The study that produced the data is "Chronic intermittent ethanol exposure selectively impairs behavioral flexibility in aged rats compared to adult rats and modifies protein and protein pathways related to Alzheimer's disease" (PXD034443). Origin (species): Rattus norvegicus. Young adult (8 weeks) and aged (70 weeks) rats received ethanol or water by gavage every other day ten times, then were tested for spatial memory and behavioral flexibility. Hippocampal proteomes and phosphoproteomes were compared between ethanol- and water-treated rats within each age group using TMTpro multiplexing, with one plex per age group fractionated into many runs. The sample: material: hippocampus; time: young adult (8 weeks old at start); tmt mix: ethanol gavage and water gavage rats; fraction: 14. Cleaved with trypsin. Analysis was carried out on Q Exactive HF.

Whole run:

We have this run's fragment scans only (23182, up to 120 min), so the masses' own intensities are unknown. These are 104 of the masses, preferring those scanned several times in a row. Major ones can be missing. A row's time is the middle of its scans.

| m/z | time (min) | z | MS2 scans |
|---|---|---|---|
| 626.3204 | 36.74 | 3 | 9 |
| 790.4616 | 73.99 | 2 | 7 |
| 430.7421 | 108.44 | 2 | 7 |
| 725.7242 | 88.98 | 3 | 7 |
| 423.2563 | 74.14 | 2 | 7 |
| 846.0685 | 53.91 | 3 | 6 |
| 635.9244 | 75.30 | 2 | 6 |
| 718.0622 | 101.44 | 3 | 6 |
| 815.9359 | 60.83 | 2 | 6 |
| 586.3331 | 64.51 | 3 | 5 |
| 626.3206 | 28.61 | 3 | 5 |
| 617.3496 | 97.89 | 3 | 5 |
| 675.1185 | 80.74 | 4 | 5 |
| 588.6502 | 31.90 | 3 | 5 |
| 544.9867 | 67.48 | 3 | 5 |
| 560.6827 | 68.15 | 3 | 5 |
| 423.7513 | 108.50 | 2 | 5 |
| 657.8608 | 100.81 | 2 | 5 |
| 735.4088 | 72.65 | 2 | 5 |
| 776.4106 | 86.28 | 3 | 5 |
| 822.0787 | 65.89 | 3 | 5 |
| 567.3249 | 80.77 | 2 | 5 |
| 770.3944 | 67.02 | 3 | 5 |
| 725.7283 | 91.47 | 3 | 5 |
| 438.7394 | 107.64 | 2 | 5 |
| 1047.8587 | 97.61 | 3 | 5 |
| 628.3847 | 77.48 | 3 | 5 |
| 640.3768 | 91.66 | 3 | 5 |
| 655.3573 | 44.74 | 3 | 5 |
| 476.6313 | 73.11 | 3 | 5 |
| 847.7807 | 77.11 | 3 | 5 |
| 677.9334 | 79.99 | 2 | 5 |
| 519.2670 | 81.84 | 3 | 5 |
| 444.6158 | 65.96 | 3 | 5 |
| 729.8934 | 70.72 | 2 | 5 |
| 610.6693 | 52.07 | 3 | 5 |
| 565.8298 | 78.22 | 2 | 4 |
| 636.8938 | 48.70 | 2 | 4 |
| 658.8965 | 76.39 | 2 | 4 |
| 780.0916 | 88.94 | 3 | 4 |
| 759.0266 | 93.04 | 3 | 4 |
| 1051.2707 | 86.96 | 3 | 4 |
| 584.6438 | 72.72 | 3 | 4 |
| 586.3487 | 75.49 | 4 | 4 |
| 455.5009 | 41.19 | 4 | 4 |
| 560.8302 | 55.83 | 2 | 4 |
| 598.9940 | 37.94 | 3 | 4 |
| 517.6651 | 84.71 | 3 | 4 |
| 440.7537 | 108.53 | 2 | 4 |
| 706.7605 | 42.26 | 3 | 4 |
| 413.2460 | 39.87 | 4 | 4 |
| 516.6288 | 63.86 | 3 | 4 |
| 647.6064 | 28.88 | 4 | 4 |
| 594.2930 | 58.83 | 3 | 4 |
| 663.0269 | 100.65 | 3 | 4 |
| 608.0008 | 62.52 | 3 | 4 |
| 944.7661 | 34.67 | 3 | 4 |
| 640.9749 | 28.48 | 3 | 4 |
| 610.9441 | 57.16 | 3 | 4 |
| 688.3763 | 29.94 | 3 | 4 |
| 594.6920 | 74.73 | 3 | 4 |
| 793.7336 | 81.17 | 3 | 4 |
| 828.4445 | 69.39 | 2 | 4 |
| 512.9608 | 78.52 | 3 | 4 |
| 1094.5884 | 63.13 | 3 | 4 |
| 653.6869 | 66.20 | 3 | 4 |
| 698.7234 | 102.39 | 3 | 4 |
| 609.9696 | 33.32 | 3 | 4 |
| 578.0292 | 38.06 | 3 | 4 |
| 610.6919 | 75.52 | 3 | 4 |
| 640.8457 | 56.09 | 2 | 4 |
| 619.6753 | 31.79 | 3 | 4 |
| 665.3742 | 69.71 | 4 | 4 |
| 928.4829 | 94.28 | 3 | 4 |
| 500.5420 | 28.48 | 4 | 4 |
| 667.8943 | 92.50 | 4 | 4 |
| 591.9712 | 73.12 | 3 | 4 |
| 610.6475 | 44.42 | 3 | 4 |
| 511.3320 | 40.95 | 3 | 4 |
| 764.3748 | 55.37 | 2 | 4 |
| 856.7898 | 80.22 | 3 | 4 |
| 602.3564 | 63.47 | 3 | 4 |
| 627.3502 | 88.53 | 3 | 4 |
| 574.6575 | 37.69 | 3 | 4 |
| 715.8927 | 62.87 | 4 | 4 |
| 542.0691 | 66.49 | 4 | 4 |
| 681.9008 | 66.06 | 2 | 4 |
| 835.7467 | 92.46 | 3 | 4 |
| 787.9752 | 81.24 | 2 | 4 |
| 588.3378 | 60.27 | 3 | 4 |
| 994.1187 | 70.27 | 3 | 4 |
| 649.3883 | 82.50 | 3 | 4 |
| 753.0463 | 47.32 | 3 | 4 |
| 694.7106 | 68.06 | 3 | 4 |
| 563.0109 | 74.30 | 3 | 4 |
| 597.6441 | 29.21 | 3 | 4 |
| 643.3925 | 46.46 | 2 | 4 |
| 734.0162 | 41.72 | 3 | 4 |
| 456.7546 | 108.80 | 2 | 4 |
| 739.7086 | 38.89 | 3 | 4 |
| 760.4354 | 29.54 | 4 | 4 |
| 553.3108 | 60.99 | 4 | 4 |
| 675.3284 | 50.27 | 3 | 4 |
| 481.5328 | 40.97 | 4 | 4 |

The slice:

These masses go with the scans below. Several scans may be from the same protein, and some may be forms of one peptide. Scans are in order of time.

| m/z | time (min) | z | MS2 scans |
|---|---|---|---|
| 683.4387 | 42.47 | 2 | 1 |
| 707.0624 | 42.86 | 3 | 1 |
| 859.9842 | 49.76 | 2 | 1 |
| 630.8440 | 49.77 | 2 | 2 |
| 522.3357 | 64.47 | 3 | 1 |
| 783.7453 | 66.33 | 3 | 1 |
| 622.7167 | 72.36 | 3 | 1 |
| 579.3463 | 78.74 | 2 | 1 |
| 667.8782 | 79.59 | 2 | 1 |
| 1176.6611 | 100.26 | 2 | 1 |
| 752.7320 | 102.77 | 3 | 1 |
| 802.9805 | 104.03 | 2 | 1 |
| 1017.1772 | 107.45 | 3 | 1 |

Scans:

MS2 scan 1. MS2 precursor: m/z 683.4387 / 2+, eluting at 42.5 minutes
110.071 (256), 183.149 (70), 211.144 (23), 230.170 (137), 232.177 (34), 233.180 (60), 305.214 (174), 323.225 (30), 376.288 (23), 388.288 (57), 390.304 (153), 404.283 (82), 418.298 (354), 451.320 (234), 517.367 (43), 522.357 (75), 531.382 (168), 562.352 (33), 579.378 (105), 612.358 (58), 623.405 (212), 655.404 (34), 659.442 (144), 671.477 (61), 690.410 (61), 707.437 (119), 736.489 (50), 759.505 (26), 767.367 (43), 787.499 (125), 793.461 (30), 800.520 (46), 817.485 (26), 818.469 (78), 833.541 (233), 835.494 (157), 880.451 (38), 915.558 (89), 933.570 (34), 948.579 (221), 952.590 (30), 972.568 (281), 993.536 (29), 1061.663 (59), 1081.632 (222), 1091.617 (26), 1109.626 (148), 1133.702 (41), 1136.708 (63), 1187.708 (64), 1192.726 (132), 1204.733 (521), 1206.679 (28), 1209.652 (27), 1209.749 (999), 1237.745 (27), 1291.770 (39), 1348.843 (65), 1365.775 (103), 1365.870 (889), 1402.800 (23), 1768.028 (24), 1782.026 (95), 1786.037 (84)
Fragment ions: 1365.870 is precursor, 418.298 is b1, 451.320 is y1, 948.579 is y7, 305.214 is whole tag, 531.382 is b2, 835.494 is y6, 390.304 is a1, 659.442 is b3, 787.499 is b5, 707.437 is y5, 579.378 is y3, 915.558 is b7, 818.469 is y6-NH3, 522.357 is y2, 690.410 is y5-NH3, 562.352 is y3-NH3, 759.505 is a5
Top candidate: [TMTpro]-LLQAGGAK[TMTpro]
Reliability: 99%
Alternative assignments: n/a

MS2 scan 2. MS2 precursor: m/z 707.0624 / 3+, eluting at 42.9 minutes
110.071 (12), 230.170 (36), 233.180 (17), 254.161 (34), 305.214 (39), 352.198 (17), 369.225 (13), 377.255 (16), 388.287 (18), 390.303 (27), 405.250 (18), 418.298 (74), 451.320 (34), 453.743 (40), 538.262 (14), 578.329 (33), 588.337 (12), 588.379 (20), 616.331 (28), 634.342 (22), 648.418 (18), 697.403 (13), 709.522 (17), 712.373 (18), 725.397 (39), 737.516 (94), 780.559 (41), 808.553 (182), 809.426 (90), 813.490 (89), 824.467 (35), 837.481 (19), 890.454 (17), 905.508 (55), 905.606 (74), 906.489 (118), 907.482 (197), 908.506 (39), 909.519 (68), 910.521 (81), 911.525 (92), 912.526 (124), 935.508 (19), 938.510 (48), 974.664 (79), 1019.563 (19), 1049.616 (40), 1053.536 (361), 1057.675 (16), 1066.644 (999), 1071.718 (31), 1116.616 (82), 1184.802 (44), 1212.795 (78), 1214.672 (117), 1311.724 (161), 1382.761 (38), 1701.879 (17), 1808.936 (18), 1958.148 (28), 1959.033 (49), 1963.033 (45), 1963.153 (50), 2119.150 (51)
Fragment ions: 1066.644 is y6, 1053.536 is b6, 813.490 is y4, 418.298 is b1, 938.510 is b5, 1049.616 is y6-NH3, 725.397 is b3, 305.214 is whole tag, 824.467 is b4, 254.161 is int. PR, 451.320 is y1, 578.329 is b2, 616.331 is int. PRPQH, 390.303 is a1, 588.379 is y2, 1701.879 is y11, 697.403 is a3, 110.071 is H immonium
Top candidate: [TMTpro]-IC[Carbamidomethyl]FVNDPRPQHK[TMTpro]
Reliability: 99%
Alternative assignments: n/a
Probable co-eluting peptide: [TMTpro]-K[TMTpro]APPPIPPGSQAPPR [z=3] - 369.225 is y3, 712.373 is y7, 808.553 is b2, 809.426 is y8, 905.606 is b3, 1019.563 is y10, 1116.616 is y11, 1212.795 is b6

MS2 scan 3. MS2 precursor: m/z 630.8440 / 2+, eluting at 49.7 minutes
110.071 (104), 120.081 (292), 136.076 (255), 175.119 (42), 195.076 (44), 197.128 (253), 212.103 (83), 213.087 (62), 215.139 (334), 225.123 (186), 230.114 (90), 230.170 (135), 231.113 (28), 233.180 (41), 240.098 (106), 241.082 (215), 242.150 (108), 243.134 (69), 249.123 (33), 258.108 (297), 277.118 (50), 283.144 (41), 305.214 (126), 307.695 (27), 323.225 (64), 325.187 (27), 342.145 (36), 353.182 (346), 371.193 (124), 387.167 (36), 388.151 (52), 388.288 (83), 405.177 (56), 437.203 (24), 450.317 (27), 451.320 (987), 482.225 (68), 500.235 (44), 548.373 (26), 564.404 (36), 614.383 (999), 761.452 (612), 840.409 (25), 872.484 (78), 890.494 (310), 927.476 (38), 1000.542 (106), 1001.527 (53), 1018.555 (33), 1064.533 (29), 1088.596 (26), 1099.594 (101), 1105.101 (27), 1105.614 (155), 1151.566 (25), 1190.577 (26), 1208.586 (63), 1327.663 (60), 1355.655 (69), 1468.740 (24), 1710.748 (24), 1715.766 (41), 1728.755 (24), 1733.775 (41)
Fragment ions: 614.383 is y2, 451.320 is y1, 761.452 is y3, 353.182 is b3-H2O, 215.139 is a2, 890.494 is y4, 258.108 is int. QE, 120.081 is F immonium, 136.076 is Y immonium, 225.123 is b2-H2O, 305.214 is whole tag, 371.193 is b3, 242.150 is int. LQ, 1000.542 is y5-H2O, 240.098 is int. QE-H2O, 230.114 is int. QE-CO, 872.484 is y4-H2O, 243.134 is b2, 482.225 is b4-H2O, 405.177 is int. QEF, 1001.527 is y5-NH3, 277.118 is int. EF, 500.235 is b4, 387.167 is int. QEF-H2O, 249.123 is int. EF-CO, 1018.555 is y5
Top candidate: ELQEFYK[TMTpro]
Reliability: 99%
Alternative assignments: n/a

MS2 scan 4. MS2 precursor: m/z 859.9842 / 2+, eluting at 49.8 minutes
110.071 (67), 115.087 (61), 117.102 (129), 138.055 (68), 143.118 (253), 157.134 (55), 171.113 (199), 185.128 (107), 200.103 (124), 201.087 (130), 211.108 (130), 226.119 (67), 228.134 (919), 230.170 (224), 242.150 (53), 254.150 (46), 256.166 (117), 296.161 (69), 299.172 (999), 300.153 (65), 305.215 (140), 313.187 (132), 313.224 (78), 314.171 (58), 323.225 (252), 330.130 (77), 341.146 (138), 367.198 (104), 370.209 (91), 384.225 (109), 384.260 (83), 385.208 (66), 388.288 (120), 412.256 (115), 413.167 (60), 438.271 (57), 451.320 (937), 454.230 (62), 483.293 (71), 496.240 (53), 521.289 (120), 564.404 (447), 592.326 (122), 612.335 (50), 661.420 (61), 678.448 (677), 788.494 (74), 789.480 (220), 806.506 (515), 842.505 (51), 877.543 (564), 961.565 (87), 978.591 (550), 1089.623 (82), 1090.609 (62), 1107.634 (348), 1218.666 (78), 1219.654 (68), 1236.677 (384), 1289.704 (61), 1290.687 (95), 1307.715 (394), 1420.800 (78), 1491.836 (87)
Fragment ions: 299.172 is b3, 451.320 is y1, 228.134 is b2, 678.448 is y3, 877.543 is y5, 978.591 is y6, 806.506 is y4, 564.404 is y2, 1307.715 is y9, 1236.677 is y8, 1107.634 is y7, 789.480 is y4-NH3, 305.215 is whole tag, 313.187 is int. QAL, 211.108 is b2-NH3, 201.087 is int. AE, 200.103 is int. QA, 256.166 is int. ALA, 412.256 is b4, 384.225 is int. QALA, 185.128 is int. AL, 1290.687 is y9-NH3, 1491.836 is y11, 961.565 is y6-NH3, 384.260 is a4, 1089.623 is y7-H2O, 1420.800 is y10, 1218.666 is y8-H2O, 330.130 is int. AEE, 788.494 is y4-H2O, 483.293 is b5, 296.161 is int. LAE-H2O, 1219.654 is y8-NH3, 385.208 is int. ALAE, 1090.609 is y7-NH3, 661.420 is y3-NH3, 1289.704 is y9-H2O, 314.171 is int. LAE, 157.134 is int. AL-CO, 612.335 is b6
Top candidate: VQALAEETAQNLK[TMTpro]
Reliability: 99%
Alternative assignments: n/a

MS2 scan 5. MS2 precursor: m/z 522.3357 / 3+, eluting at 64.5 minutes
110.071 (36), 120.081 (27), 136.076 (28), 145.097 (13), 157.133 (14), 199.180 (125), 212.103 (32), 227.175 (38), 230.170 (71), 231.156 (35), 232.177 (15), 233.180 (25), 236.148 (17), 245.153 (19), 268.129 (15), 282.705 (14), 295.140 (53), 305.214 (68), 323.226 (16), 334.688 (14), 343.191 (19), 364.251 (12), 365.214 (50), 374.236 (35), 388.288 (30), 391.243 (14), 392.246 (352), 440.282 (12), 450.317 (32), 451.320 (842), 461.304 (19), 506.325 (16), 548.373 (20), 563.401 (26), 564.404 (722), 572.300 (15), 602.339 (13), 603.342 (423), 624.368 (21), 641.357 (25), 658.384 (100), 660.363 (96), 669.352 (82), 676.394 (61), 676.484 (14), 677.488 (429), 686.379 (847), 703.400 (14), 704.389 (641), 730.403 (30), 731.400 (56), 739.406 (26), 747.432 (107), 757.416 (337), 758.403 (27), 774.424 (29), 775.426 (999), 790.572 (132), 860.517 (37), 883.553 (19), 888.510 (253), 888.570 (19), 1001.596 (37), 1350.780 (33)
Fragment ions: 775.426 is b5, 686.379 is b4-H2O, 451.320 is y1, 564.404 is y2, 704.389 is b4, 677.488 is y3, 603.342 is b3, 392.246 is b1, 757.416 is b5-H2O, 888.510 is b6, 790.572 is y4, 199.180 is int. IL-CO, 747.432 is a5, 305.214 is whole tag, 676.394 is a4, 227.175 is int. IL, 860.517 is a6, 1001.596 is b7, 212.103 is int. PN, 758.403 is b5-NH3, 461.304 is a2, 282.705 is y2++, 364.251 is a1
Top candidate: [TMTpro]-SPNTAILIK[TMTpro]
Reliability: 99%
Alternative assignments: n/a

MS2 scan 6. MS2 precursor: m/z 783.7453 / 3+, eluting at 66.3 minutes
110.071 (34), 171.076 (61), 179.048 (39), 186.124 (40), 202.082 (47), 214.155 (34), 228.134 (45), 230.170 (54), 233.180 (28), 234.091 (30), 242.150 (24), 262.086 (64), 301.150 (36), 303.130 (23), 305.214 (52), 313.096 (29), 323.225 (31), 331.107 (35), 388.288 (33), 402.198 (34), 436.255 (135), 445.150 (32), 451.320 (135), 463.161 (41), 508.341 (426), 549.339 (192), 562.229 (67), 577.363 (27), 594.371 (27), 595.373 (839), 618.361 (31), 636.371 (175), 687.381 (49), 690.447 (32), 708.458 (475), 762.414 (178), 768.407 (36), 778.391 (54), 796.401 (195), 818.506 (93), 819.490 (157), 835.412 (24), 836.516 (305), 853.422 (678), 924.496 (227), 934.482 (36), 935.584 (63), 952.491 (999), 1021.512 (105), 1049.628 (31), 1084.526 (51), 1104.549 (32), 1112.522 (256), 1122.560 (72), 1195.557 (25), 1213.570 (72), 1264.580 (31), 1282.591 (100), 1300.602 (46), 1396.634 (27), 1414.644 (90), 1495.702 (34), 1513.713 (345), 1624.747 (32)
Fragment ions: 952.491 is b6, 595.373 is y3, 853.422 is b5, 708.458 is y4, 508.341 is y2, 1513.713 is b11, 836.516 is y5, 1112.522 is b7, 924.496 is a6, 796.401 is b4, 549.339 is b2, 636.371 is b3, 819.490 is y5-NH3, 436.255 is b1, 451.320 is y1, 1282.591 is b9-H2O, 818.506 is y5-H2O, 1414.644 is b10, 1213.570 is b8, 262.086 is int. C[Carbamidomethyl]T, 935.584 is y6, 778.391 is b4-H2O, 305.214 is whole tag, 1084.526 is a7, 202.082 is int. SN, 1300.602 is b9, 228.134 is int. VQ, 463.161 is int. C[Carbamidomethyl]TSN, 934.482 is b6-H2O, 301.150 is int. SNV, 768.407 is y12-H2O++, 214.155 is int. QL-CO, 1495.702 is b11-H2O, 402.198 is int. TSNV, 1624.747 is b12-NH3, 690.447 is y4-H2O, 618.361 is b3-H2O, 1049.628 is y7, 234.091 is int. C[Carbamidomethyl]T-CO, 1396.634 is b10-H2O, 577.363 is y3-H2O, 1195.557 is b8-H2O, 242.150 is int. QL, 835.412 is b5-H2O, 303.130 is int. TSN
Top candidate: [TMTpro]-MLSC[Carbamidomethyl]GVC[Carbamidomethyl]TSNVQLSGK[TMTpro]
Reliability: 99%
Alternative assignments: n/a

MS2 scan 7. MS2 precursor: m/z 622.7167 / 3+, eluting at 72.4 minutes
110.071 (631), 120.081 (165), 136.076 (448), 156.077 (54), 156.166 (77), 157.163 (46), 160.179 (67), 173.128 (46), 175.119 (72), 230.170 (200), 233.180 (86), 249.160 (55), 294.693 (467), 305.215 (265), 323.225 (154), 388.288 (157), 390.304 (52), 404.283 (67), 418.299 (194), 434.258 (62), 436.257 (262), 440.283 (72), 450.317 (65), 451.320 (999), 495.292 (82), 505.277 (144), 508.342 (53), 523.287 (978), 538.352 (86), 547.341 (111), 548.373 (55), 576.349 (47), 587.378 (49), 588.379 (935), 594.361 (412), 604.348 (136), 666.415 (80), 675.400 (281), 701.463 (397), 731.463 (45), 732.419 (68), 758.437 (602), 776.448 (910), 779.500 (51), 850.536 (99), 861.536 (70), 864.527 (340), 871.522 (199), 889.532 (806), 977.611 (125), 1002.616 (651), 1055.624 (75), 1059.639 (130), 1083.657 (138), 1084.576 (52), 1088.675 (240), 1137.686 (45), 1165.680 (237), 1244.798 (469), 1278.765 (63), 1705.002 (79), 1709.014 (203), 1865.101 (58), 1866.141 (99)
Fragment ions: 451.320 is y1, 588.379 is y2, 776.448 is b5, 889.532 is b6, 1002.616 is b7, 110.071 is H immonium, 758.437 is b5-H2O, 294.693 is y2++, 136.076 is Y immonium, 701.463 is y3, 864.527 is y4, 675.400 is b4, 305.215 is whole tag, 1165.680 is b8, 871.522 is b6-H2O, 418.299 is b1, 977.611 is y5, 547.341 is b2, 1866.141 is precursor, 861.536 is a6, 1278.765 is b9, 390.304 is a1, 1137.686 is a8
Top candidate: [TMTpro]-IEGATLLYIHK[TMTpro]
Reliability: 99%
Alternative assignments: n/a

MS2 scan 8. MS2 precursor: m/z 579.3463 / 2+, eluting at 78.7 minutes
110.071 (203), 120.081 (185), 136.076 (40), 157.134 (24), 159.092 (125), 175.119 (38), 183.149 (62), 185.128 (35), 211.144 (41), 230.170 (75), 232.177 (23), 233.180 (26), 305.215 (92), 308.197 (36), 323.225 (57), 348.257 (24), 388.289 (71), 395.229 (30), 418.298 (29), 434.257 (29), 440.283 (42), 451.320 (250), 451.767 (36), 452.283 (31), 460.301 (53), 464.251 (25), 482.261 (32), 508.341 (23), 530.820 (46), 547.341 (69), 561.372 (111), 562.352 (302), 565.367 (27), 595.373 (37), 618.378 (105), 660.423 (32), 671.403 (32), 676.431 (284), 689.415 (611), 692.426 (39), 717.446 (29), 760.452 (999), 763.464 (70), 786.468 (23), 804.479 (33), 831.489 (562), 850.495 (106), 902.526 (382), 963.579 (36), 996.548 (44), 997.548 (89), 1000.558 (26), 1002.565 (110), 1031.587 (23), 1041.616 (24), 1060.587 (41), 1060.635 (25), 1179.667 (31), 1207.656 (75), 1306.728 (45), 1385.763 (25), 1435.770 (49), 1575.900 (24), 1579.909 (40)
Fragment ions: 562.352 is y2-NH3, 676.431 is y3, 451.320 is y1, 561.372 is y2-H2O, 850.495 is y5, 305.215 is whole tag, 763.464 is y4, 183.149 is a2, 211.144 is b2, 308.197 is b3, 482.261 is b5, 395.229 is b4, 464.251 is b5-H2O
Top candidate: LPPSSPQK[TMTpro]
Reliability: 90%
Alternative assignments: PLPSSPQK[TMTpro] (5%)

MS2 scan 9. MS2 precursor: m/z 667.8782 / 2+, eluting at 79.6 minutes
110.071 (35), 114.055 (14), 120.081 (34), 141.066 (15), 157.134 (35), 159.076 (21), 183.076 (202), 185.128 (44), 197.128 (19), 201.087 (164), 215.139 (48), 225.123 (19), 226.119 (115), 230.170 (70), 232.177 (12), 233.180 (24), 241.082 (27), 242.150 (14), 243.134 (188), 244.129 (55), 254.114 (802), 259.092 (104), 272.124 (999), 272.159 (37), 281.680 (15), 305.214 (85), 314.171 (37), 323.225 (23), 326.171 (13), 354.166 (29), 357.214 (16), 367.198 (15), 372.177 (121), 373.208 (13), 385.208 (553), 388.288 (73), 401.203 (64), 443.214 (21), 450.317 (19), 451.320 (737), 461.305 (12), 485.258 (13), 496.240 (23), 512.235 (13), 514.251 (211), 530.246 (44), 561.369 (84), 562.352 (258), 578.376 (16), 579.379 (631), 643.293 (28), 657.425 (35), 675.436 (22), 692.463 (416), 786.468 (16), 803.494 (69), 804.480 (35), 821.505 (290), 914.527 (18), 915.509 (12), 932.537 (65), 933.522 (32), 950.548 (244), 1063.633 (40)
Fragment ions: 272.124 is b3, 254.114 is b3-H2O, 451.320 is y1, 579.379 is y2, 385.208 is b4, 692.463 is y3, 821.505 is y4, 562.352 is y2-NH3, 950.548 is y5, 514.251 is b5, 183.076 is b2-H2O, 243.134 is int. LE, 201.087 is b2, 372.177 is int. LEE, 259.092 is int. EE, 305.214 is whole tag, 561.369 is y2-H2O, 803.494 is y4-H2O, 932.537 is y5-H2O, 401.203 is int. SALE, 244.129 is a3, 215.139 is int. LE-CO, 185.128 is int. AL, 1063.633 is y6, 272.159 is int. SAL, 314.171 is int. ALE, 157.134 is int. AL-CO, 804.480 is y4-NH3, 933.522 is y5-NH3, 354.166 is int. LEE-H2O, 643.293 is b6, 241.082 is int. EE-H2O, 496.240 is b5-H2O, 675.436 is y3-NH3, 443.214 is int. ALEE, 159.076 is int. SA, 225.123 is int. LE-H2O, 357.214 is a4, 141.066 is int. SA-H2O, 367.198 is b4-H2O, 114.055 is b1, 242.150 is int. LQ, 485.258 is int. LEEL
Top candidate: [Acetyl]-ASALEELQK[TMTpro]
Reliability: 99%
Alternative assignments: n/a

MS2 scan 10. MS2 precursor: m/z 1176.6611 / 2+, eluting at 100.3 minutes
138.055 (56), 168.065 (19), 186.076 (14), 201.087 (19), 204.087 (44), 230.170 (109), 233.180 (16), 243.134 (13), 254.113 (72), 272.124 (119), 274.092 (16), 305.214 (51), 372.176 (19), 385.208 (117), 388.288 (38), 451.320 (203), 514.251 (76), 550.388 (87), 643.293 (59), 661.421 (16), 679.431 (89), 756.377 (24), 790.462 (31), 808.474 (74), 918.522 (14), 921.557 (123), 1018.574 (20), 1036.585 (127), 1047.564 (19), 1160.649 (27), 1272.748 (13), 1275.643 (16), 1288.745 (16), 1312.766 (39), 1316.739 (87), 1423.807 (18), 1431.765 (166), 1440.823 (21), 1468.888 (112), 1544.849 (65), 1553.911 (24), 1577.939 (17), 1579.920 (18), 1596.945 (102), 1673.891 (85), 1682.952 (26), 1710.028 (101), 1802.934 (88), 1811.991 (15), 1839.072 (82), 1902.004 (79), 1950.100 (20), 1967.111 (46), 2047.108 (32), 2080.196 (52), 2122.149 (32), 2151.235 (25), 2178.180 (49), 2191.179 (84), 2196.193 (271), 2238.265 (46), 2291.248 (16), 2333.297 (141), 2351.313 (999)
Against scan 9, this peptide measures about 1017.57 Da heavier. Shared peaks include that scan's b2, b3, b4, b5, b6 and y1. Shifted by that mass: that scan's y2 to 1596.945 (y8 here), y3 to 1710.028 (y9 here), y4 to 1839.072 (y10 here).
Fragment ions: 451.320 is y1, 1431.765 is b10, 1036.585 is y6, 921.557 is y5, 272.124 is b3, 385.208 is b4, 1468.888 is y7, 1596.945 is y8, 1710.028 is y9, 679.431 is y3, 1802.934 is b13, 550.388 is y2, 1316.739 is b9, 1673.891 is b12, 1839.072 is y10, 1902.004 is b14, 514.251 is b5, 808.474 is y4, 254.113 is b3-H2O, 1544.849 is b11, 643.293 is b6, 305.214 is whole tag, 790.462 is y4-H2O, 756.377 is b7, 1950.100 is y11-H2O, 1018.574 is y6-H2O, 201.087 is b2, 372.176 is int. LEE, 1579.920 is y8-NH3, 1288.745 is a9, 661.421 is y3-H2O, 243.134 is int. LE
Top candidate: [Acetyl]-ASALEELQK[TMTpro]DLEEVK[TMTpro]
Reliability: 99%
Alternative assignments: n/a

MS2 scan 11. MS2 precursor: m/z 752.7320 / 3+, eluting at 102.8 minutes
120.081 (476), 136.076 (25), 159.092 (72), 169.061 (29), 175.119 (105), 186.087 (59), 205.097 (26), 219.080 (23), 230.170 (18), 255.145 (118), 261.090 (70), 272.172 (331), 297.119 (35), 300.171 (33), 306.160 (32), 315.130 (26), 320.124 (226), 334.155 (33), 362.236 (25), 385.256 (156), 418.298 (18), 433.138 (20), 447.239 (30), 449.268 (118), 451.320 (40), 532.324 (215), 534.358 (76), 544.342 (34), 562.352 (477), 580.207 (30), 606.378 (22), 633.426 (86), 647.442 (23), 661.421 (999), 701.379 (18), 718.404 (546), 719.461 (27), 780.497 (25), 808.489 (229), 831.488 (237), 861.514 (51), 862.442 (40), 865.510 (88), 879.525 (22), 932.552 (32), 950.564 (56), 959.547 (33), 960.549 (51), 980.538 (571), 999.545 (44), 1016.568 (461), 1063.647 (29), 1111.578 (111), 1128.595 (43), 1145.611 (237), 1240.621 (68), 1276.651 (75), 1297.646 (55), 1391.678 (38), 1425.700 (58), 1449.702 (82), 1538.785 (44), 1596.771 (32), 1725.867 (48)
Fragment ions: 661.421 is b4, 980.538 is b7, 718.404 is y5, 562.352 is b3, 120.081 is F immonium, 1016.568 is y8, 272.172 is y2, 1145.611 is y9, 831.488 is y6, 808.489 is b5, 320.124 is int. FGD, 532.324 is y4, 385.256 is y3, 255.145 is y2-NH3, 449.268 is b2, 1111.578 is b8, 175.119 is y1, 865.510 is b6, 633.426 is a4, 534.358 is a3, 1276.651 is y10, 159.092 is W immonium, 261.090 is int. ME, 1240.621 is b9, 186.087 is int. GQ, 1425.700 is b11, 1297.646 is b10, 1538.785 is b12, 999.545 is y8-NH3, 1128.595 is precursor++, 1391.678 is y11, 297.119 is int. EGQ-H2O, 544.342 is b3-H2O, 334.155 is int. WF, 959.547 is y7, 300.171 is int. IW, 306.160 is int. WF-CO, 447.239 is int. IWF, 205.097 is int. FG, 315.130 is int. EGQ, 362.236 is b1, 780.497 is a5, 433.138 is int. GDME, 701.379 is y5-NH3
Top candidate: [TMTpro]-GSLVFGDMEGQIWFLPR
Reliability: 99%
Alternative assignments: n/a

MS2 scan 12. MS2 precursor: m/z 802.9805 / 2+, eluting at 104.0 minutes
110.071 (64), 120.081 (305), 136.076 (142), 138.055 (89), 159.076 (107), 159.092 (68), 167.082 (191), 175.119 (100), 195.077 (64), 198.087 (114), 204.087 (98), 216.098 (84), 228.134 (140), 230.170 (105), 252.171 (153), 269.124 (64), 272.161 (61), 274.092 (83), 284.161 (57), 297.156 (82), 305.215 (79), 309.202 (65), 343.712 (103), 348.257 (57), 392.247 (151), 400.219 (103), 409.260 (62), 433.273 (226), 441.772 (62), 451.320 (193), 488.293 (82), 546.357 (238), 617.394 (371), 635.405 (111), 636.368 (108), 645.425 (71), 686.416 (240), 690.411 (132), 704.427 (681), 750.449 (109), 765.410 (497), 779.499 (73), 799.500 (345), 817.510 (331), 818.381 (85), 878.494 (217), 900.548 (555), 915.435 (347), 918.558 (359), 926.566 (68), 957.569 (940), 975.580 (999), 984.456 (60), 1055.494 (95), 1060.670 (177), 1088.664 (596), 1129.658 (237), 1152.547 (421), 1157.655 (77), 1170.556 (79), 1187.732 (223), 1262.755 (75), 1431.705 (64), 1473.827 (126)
Fragment ions: 975.580 is b7, 957.569 is b7-H2O, 704.427 is b4, 1088.664 is b8, 900.548 is b6-H2O, 617.394 is b3, 918.558 is b6, 799.500 is b5-H2O, 817.510 is b5, 686.416 is b4-H2O, 546.357 is b2, 433.273 is b1, 1187.732 is b9, 1060.670 is a8, 228.134 is int. VQ, 198.087 is int. QS-H2O, 159.076 is int. AS, 400.219 is y4-H2O, 216.098 is int. QS, 305.215 is whole tag, 272.161 is y3-H2O
Top candidate: [TMTpro]-QIASLTGLVQSAL
Reliability: 99%
Alternative assignments: n/a

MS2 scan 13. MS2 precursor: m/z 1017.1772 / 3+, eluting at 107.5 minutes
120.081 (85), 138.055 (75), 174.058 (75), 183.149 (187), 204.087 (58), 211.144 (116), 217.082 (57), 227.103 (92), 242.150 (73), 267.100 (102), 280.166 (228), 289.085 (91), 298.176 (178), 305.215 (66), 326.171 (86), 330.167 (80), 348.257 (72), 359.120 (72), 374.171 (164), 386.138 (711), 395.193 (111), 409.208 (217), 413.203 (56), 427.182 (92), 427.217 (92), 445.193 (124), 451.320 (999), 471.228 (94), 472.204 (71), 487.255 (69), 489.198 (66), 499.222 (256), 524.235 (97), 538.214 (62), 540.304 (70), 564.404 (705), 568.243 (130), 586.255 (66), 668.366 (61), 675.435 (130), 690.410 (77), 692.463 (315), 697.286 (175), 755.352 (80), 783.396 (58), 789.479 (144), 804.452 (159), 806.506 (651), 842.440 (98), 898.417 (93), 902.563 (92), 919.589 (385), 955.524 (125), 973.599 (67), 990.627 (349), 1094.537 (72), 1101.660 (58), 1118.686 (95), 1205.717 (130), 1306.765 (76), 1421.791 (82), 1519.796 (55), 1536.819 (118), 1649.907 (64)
Fragment ions: 451.320 is y1, 386.138 is b3, 564.404 is y2, 806.506 is y4, 919.589 is y5, 990.627 is y6, 692.463 is y3, 499.222 is b4, 280.166 is int. PLS-H2O, 183.149 is int. PL-CO, 298.176 is int. PLS, 697.286 is b6-H2O, 789.479 is y4-NH3, 675.435 is y3-NH3, 568.243 is b5-H2O, 1205.717 is y8, 445.193 is int. DDLT, 1536.819 is y11, 211.144 is int. PL, 1118.686 is y7, 471.228 is a4, 427.217 is int. PLSE, 902.563 is y5-NH3, 289.085 is b2, 326.171 is int. DPL, 1421.791 is y10, 330.167 is int. LSE, 1306.765 is y9, 174.058 is b1, 242.150 is int. LQ, 359.120 is int. QDD, 472.204 is int. LQDD, 540.304 is int. PLSEL, 973.599 is y6-NH3, 305.215 is whole tag, 586.255 is b5, 1649.907 is y12, 668.366 is int. PLSELQ, 1101.660 is y7-NH3, 217.082 is int. SE, 413.203 is int. DPLS, 1519.796 is y11-NH3
Top candidate: [Acetyl]-MDPLSELQDDLTLDDTSQALNQLK[TMTpro]
Reliability: 99%
Alternative assignments: n/a

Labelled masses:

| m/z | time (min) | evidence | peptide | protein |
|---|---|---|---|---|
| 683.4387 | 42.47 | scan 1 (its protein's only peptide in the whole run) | [TMTpro]-LLQAGGAK[TMTpro] | Topbp1 (rests on one peptide) |
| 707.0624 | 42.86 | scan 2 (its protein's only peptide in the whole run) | [TMTpro]-IC[Carbamidomethyl]FVNDPRPQHK[TMTpro] | Blmh (rests on one peptide) |
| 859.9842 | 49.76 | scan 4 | VQALAEETAQNLK[TMTpro] | Exoc8 |
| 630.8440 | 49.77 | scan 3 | ELQEFYK[TMTpro] | Cd9 |
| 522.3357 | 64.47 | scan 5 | [TMTpro]-SPNTAILIK[TMTpro] | Srcin1 |
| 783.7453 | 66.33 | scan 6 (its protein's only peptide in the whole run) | [TMTpro]-MLSC[Carbamidomethyl]GVC[Carbamidomethyl]TSNVQLSGK[TMTpro] | Rdh11 (rests on one peptide) |
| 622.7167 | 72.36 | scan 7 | [TMTpro]-IEGATLLYIHK[TMTpro] | Exoc8 |
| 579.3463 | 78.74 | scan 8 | LPPSSPQK[TMTpro] | Srcin1 |
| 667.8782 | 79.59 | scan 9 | [Acetyl]-ASALEELQK[TMTpro] | Cacybp |
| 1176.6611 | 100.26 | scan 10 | [Acetyl]-ASALEELQK[TMTpro]DLEEVK[TMTpro] | Cacybp |
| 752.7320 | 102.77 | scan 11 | [TMTpro]-GSLVFGDMEGQIWFLPR | Vps11 |
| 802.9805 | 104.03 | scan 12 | [TMTpro]-QIASLTGLVQSAL | Srcin1 |
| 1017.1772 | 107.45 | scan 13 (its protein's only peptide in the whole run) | [Acetyl]-MDPLSELQDDLTLDDTSQALNQLK[TMTpro] | Arhgap1 (rests on one peptide) |

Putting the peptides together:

- Scans 4 and 7: 2 peptides of Exocyst complex component 8 (Exoc8, O54924). These scans cover residues 44-56 and 439-449 of its 716 residues.
- Scans 5, 8 and 12: 3 peptides of SRC kinase signaling inhibitor 1 (Srcin1, Q9QXY2). These scans cover residues 260-268, 504-511 and 609-621 of its 1197 residues.
- Scans 9 and 10: 2 peptides of Calcyclin-binding protein (Cacybp, Q6AYK6). These scans cover residues 2-16 of its 229 residues.